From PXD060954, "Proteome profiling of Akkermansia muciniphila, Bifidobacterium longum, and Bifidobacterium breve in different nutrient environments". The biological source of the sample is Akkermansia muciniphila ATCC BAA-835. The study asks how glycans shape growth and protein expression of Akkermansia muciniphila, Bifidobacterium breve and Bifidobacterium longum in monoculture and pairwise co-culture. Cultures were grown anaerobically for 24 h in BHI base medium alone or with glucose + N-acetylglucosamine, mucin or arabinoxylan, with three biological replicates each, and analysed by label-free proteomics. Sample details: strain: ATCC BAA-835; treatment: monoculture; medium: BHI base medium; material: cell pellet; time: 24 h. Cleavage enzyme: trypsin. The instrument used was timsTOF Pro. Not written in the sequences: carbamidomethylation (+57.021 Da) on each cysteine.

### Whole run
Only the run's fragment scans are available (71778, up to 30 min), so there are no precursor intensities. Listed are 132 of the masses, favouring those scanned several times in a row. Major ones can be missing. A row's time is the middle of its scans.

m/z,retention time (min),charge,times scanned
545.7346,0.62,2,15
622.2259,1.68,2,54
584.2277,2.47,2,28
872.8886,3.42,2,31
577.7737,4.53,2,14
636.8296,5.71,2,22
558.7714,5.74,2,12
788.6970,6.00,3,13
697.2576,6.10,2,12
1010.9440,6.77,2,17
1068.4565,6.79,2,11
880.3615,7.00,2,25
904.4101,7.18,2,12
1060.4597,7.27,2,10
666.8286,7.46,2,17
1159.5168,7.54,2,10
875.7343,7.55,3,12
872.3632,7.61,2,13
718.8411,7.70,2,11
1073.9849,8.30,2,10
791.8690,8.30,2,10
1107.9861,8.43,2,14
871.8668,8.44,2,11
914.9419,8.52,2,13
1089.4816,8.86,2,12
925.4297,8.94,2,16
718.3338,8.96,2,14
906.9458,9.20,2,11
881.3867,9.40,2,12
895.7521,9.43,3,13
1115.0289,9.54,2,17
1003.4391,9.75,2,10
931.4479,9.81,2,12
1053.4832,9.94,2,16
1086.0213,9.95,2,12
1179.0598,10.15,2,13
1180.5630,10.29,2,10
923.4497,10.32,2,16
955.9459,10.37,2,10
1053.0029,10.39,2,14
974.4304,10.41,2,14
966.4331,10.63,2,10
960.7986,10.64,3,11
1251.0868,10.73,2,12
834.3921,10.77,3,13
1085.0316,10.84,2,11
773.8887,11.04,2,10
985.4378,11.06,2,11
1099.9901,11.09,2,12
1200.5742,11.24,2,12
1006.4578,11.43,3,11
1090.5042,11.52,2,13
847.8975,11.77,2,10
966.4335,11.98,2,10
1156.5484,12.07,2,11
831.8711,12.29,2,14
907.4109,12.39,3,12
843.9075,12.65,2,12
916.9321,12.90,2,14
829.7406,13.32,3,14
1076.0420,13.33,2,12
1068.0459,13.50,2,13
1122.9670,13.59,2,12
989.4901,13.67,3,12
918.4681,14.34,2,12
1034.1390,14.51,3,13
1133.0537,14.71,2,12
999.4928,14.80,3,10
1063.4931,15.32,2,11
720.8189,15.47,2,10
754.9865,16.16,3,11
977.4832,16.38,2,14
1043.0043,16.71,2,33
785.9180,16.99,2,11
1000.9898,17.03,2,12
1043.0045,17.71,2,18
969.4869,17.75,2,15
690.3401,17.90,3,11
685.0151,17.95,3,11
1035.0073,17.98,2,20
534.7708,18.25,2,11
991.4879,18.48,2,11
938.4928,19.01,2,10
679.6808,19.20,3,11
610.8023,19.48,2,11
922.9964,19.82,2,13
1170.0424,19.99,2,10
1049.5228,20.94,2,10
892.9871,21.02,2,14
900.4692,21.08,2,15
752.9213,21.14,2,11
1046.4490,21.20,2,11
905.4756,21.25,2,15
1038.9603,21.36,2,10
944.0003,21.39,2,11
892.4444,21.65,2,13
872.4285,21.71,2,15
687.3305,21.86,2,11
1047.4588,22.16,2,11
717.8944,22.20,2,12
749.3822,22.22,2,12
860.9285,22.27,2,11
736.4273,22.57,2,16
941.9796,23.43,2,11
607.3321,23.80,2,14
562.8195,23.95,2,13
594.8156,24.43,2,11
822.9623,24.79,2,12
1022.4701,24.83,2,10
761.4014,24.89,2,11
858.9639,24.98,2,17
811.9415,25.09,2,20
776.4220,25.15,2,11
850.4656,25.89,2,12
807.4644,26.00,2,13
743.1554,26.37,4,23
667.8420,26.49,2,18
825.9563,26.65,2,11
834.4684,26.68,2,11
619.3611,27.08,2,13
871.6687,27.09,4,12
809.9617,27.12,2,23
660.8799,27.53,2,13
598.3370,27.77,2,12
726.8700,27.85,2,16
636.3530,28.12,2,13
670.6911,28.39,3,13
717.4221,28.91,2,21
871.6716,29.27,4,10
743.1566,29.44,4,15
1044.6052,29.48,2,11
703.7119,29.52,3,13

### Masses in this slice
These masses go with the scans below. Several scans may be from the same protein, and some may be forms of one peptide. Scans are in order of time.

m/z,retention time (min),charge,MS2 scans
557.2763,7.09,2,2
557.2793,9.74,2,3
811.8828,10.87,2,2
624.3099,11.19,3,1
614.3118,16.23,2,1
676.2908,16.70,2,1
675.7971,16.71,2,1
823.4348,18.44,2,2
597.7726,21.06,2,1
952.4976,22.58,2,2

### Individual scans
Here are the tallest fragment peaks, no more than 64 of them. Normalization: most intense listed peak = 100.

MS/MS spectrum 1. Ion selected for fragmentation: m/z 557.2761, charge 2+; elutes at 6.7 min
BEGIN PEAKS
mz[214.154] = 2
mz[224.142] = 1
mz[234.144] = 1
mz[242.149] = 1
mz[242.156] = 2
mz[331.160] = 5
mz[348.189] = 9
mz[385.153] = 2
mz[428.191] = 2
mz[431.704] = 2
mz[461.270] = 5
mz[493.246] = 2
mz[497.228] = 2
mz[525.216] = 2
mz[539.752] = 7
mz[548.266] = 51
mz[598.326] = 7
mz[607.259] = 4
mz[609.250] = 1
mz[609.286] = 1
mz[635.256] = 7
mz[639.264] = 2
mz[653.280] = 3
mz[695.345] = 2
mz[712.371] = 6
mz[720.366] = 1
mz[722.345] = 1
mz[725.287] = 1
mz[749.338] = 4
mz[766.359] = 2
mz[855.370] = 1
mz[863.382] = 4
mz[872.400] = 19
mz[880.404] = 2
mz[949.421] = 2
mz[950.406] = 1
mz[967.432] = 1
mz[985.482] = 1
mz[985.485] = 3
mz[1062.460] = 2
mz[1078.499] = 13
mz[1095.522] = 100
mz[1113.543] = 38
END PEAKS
Leading candidate: NCHINIGTGK
Estimated probability: 90%
Competing matches: none
From: GDP-L-fucose synthase (fcl, B2URI8)
Peak labels:
mz,ion
548.266,precursor-H2O(2+)
1113.543,precursor
525.216,b4
949.421,b9-H2O
639.264,b5
497.228,a4
950.406,b9-NH3
967.432,b9

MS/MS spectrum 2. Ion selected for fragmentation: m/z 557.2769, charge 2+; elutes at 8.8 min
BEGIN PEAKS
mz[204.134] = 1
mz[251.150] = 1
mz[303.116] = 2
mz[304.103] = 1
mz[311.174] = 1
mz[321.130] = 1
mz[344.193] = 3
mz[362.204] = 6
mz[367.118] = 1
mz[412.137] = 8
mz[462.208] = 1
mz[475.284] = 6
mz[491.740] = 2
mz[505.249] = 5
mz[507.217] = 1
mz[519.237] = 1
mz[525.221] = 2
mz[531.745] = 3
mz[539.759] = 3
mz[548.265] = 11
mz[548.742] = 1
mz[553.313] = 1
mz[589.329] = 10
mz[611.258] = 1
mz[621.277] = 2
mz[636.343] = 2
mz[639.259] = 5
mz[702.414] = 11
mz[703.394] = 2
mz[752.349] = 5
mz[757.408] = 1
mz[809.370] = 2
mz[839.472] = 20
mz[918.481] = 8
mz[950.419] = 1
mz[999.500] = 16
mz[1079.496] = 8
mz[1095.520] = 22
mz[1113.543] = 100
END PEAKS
Leading candidate: NCHINIGTGK
Estimated probability: 99%
Competing matches: none
From: GDP-L-fucose synthase (fcl, B2URI8)
Peak labels:
mz,ion
1113.543,precursor
839.472,y8
999.500,y9
702.414,y7
548.265,precursor-H2O(2+)
589.329,y6
412.137,b3
362.204,y4
475.284,y5
752.349,b6
639.259,b5
344.193,y4-H2O
809.370,b7
525.221,b4
491.740,y9-NH3(2+)
507.217,b4-H2O
950.419,b9-NH3
204.134,y2

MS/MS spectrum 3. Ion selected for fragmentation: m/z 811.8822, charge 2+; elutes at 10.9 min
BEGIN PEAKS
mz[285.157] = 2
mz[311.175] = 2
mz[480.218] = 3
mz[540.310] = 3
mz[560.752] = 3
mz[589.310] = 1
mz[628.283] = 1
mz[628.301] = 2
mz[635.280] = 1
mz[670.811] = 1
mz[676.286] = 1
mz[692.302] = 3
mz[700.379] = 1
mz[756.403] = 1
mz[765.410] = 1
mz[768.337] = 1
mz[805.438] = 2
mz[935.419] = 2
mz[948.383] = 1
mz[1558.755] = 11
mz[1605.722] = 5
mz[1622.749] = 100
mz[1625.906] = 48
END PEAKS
Leading candidate: GNLAFNADKPDGTM(ox)R
Estimated probability: 90%
Competing matches: none
From: GDP-L-fucose synthase (fcl, B2URI8)
Peak labels:
mz,ion
1622.749,precursor
560.752,y10(2+)
480.218,y4
692.302,y6
628.301,y6-CH4SO
285.157,b3
935.419,y8

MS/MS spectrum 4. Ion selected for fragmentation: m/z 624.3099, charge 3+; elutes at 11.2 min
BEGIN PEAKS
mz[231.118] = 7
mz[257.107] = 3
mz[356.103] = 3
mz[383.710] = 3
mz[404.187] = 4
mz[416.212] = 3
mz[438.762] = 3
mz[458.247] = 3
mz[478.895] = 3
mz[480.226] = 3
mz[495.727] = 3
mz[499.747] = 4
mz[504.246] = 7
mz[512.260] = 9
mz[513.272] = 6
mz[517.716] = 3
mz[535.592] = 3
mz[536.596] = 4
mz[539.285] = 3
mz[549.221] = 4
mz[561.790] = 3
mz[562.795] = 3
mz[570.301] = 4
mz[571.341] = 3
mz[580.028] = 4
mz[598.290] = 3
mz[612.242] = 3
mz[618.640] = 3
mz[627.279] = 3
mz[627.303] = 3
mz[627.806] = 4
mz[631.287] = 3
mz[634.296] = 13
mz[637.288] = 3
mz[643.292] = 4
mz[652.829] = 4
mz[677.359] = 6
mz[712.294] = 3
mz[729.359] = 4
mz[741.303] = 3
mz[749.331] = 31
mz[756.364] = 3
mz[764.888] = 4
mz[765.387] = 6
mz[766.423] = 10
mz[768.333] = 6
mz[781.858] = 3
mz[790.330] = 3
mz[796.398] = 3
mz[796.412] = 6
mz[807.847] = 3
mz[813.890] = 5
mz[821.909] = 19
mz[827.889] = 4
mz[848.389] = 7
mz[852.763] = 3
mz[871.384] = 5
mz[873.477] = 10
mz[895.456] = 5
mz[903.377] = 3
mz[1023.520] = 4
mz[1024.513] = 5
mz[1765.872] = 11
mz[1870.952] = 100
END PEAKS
Leading candidate: DLNARPVEQVDGTAEEK
Estimated probability: 99%
Competing matches: none
From: GDP-L-fucose synthase (fcl, B2URI8)
Peak labels:
mz,ion
749.331,y7
821.909,y15(2+)
634.296,y6
766.423,b7
512.260,b9(2+)
848.389,y8
765.387,y14(2+) 13C
895.456,b8
729.359,y13(2+)
1023.520,b9
570.301,b5
764.888,y14(2+)
480.226,y9-NH3(2+)
383.710,b7(2+)
618.640,precursor-NH3(3+)
756.364,y14-NH3(2+)
561.790,b10(2+)

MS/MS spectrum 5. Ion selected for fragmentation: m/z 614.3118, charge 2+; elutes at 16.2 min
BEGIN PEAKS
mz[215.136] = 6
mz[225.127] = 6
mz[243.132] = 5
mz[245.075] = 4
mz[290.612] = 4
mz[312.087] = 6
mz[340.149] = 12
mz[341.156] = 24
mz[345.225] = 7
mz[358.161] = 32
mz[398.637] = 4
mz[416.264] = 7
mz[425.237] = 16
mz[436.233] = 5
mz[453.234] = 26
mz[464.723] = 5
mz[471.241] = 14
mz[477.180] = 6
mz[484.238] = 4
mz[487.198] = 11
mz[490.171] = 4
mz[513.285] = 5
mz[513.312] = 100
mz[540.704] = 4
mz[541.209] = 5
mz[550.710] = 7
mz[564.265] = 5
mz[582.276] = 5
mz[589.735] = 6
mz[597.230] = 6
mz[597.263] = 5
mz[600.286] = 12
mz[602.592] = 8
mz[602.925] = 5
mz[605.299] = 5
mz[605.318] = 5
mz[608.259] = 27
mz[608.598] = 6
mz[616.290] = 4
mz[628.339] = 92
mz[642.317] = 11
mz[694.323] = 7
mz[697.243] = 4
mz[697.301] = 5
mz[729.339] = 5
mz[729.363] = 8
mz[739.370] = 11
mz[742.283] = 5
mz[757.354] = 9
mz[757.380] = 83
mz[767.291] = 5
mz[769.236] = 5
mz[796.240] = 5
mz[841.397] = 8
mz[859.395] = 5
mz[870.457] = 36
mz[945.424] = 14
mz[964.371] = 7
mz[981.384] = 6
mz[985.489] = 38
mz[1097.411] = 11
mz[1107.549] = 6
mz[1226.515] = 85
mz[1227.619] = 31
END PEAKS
Leading candidate: ELDLEDPAAVR
Estimated probability: 99%
Competing matches: none
From: GDP-L-fucose synthase (fcl, B2URI8)
Peak labels:
mz,ion
513.312,y5
628.339,y6
757.380,y7
985.489,y9
870.457,y8
358.161,b3
1227.619,precursor
453.234,b4-H2O
471.241,b4
600.286,b5
340.149,b3-H2O
739.370,y7-H2O
345.225,y3
416.264,y4
215.136,a2
225.127,b2-H2O
582.276,b5-H2O
697.301,b6-H2O
243.132,b2
484.238,y9-H2O(2+)
245.075,int ED

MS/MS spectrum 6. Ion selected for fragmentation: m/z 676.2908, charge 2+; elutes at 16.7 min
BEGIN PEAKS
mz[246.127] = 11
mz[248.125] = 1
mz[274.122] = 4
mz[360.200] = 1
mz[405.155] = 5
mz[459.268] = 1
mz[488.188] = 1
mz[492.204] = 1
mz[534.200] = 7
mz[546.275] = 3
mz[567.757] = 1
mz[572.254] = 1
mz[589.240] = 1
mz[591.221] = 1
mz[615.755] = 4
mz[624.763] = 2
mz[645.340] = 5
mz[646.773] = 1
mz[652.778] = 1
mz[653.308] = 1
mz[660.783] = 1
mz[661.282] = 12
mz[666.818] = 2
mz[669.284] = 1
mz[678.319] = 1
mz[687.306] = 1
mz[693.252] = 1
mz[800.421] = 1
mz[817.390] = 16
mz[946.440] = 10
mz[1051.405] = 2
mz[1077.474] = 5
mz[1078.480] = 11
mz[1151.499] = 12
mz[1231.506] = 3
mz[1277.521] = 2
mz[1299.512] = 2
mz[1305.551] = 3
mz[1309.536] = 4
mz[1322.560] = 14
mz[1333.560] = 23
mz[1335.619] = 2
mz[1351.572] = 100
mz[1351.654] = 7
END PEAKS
Leading candidate: no peptide assigned

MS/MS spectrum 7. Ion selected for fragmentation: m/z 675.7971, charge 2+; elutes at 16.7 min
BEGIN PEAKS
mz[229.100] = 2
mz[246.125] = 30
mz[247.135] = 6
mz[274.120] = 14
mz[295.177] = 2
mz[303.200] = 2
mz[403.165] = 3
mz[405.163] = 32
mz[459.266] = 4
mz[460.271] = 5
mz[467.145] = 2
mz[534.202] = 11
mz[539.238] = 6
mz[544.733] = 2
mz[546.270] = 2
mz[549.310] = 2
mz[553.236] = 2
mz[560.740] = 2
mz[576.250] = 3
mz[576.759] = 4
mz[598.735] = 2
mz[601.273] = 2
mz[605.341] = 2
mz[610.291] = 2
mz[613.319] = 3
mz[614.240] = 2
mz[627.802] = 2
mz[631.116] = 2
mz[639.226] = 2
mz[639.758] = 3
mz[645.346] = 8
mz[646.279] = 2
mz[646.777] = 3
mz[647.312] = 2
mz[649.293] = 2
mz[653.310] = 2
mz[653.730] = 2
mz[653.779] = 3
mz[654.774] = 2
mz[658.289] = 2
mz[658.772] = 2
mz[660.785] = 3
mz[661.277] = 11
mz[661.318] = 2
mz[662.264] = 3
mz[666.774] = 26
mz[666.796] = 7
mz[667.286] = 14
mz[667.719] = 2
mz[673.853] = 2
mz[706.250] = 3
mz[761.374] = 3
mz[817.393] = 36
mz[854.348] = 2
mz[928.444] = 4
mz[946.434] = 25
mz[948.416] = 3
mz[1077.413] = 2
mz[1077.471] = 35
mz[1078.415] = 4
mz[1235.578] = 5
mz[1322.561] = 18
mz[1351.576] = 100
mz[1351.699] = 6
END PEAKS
Leading candidate: CLMEGDWNAVR
Estimated probability: 99%
Competing matches: none
From: GDP-L-fucose synthase (fcl, B2URI8)
Peak labels:
mz,ion
817.393,y7
1077.471,y9
405.163,b3
246.125,a2
946.434,y8
667.286,precursor-NH3(2+)
274.120,b2
534.202,b4
645.346,y5
666.796,precursor-H2O(2+)
539.238,y9(2+)
459.266,y4
706.250,b6
1077.413,b9

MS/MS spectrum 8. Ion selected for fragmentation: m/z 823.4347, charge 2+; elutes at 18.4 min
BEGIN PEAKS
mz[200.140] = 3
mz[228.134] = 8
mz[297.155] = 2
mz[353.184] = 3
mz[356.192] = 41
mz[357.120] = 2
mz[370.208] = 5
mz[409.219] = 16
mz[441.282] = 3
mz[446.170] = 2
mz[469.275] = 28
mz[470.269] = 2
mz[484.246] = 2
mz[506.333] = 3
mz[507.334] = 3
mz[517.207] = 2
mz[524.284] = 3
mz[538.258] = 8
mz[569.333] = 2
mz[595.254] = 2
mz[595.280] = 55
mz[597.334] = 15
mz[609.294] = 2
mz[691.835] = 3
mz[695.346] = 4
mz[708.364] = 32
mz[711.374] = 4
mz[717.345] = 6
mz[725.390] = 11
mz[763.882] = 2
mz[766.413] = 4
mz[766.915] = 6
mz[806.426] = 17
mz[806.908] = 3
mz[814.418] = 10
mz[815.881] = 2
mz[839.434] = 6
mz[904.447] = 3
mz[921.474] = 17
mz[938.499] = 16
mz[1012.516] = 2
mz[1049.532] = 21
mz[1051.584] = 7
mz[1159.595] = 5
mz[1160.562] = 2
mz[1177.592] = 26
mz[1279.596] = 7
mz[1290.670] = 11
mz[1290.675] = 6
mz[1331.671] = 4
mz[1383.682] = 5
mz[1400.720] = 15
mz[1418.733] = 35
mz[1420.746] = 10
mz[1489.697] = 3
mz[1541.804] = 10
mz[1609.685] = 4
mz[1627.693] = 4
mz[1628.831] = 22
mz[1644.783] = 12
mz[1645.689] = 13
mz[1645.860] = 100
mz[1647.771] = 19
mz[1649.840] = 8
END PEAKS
Leading candidate: NLQIQQNVIGESFR
Estimated probability: 99%
Competing matches: none
From: GDP-L-fucose synthase (fcl, B2URI8)
Peak labels:
mz,ion
1645.860,precursor
595.280,y5
356.192,b3
1418.733,y12
708.364,y6
469.275,b4
1177.592,y10
1049.532,y9
921.474,y8
938.499,b8
409.219,y3
597.334,b5
1400.720,y12-H2O
725.390,b6
228.134,b2
538.258,y4
1051.584,b9
766.915,y13(2+) 13C
839.434,b7
1290.675,y11
370.208,int QIQ
766.413,y13(2+)
441.282,a4
200.140,a2
904.447,y8-NH3
484.246,int IQQN
1160.562,y10-NH3

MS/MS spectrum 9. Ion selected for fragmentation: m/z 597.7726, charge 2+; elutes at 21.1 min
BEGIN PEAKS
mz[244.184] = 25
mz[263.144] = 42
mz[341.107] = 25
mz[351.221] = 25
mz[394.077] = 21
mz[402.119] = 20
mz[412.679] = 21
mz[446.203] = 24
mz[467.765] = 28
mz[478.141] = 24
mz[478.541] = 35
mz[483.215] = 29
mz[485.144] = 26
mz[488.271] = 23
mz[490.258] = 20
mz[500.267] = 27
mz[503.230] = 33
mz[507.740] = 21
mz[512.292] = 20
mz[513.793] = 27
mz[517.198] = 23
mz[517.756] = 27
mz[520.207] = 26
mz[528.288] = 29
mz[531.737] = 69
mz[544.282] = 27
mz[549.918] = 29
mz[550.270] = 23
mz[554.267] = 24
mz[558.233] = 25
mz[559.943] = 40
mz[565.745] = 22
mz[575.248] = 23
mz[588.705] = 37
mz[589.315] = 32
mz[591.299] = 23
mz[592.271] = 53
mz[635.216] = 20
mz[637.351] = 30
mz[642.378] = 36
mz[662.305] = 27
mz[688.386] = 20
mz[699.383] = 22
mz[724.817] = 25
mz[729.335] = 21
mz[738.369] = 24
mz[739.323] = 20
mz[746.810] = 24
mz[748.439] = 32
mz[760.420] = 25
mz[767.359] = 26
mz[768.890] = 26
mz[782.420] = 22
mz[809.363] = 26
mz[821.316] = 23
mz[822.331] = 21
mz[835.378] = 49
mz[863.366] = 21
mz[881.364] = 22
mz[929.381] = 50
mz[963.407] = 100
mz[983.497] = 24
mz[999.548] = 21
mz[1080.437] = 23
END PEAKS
Leading candidate: no reliable match

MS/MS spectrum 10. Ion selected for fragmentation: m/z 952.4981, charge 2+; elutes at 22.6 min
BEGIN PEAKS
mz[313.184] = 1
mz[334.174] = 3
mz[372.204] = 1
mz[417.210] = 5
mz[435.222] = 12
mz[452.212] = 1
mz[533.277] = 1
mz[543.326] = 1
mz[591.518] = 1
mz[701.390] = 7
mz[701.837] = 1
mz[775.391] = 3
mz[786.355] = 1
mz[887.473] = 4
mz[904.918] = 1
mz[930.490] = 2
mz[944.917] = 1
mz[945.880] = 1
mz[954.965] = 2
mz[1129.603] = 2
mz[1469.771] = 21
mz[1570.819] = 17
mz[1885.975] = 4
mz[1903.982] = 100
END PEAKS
Leading candidate: YGITPGSVELWGTGTPLR
Estimated probability: 90%
Competing matches: none
From: GDP-L-fucose synthase (fcl, B2URI8)
Peak labels:
mz,ion
1903.982,precursor
1469.771,y14
1570.819,y15
435.222,b4
701.390,y7
417.210,b4-H2O
887.473,y8
334.174,b3
775.391,b8
1129.603,y10
543.326,y5

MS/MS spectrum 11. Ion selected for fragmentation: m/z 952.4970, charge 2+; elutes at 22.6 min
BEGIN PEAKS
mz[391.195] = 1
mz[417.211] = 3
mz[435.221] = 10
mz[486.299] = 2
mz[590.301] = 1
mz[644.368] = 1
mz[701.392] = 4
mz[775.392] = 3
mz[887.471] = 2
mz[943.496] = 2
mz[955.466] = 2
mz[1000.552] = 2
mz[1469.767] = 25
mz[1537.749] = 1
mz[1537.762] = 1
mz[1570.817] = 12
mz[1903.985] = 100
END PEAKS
The same precursor as scan 10 and at about the same time. The peaks in common include scan 10's b4, b8, y7, y8, y14 and y15.
Leading candidate: YGITPGSVELWGTGTPLR
Estimated probability: 90%
Competing matches: none
From: GDP-L-fucose synthase (fcl, B2URI8)
Peak labels:
mz,ion
1903.985,precursor
1469.767,y14
1570.817,y15
435.221,b4
701.392,y7
417.211,b4-H2O
775.392,b8
943.496,precursor-H2O(2+)
887.471,y8
1000.552,y9
486.299,y4
644.368,y6

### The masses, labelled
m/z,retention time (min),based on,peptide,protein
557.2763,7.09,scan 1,NCHINIGTGK,fcl
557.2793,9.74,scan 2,NCHINIGTGK,fcl
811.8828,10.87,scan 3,GNLAFNADKPDGTM(ox)R,fcl
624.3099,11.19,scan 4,DLNARPVEQVDGTAEEK,fcl
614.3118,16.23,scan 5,ELDLEDPAAVR,fcl
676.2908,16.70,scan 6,not assigned,-
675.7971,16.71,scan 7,CLMEGDWNAVR,fcl
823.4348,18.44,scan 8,NLQIQQNVIGESFR,fcl
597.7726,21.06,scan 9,not assigned,-
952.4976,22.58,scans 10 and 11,YGITPGSVELWGTGTPLR,fcl

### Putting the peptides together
- Scans 1, 2, 3, 4, 5, 7, 8, 10 and 11: 7 peptides of GDP-L-fucose synthase (fcl, B2URI8). These scans cover residues 39-49, 84-97, 194-204, 206-222, 231-248, 281-290 and 309-323 of its 362 residues.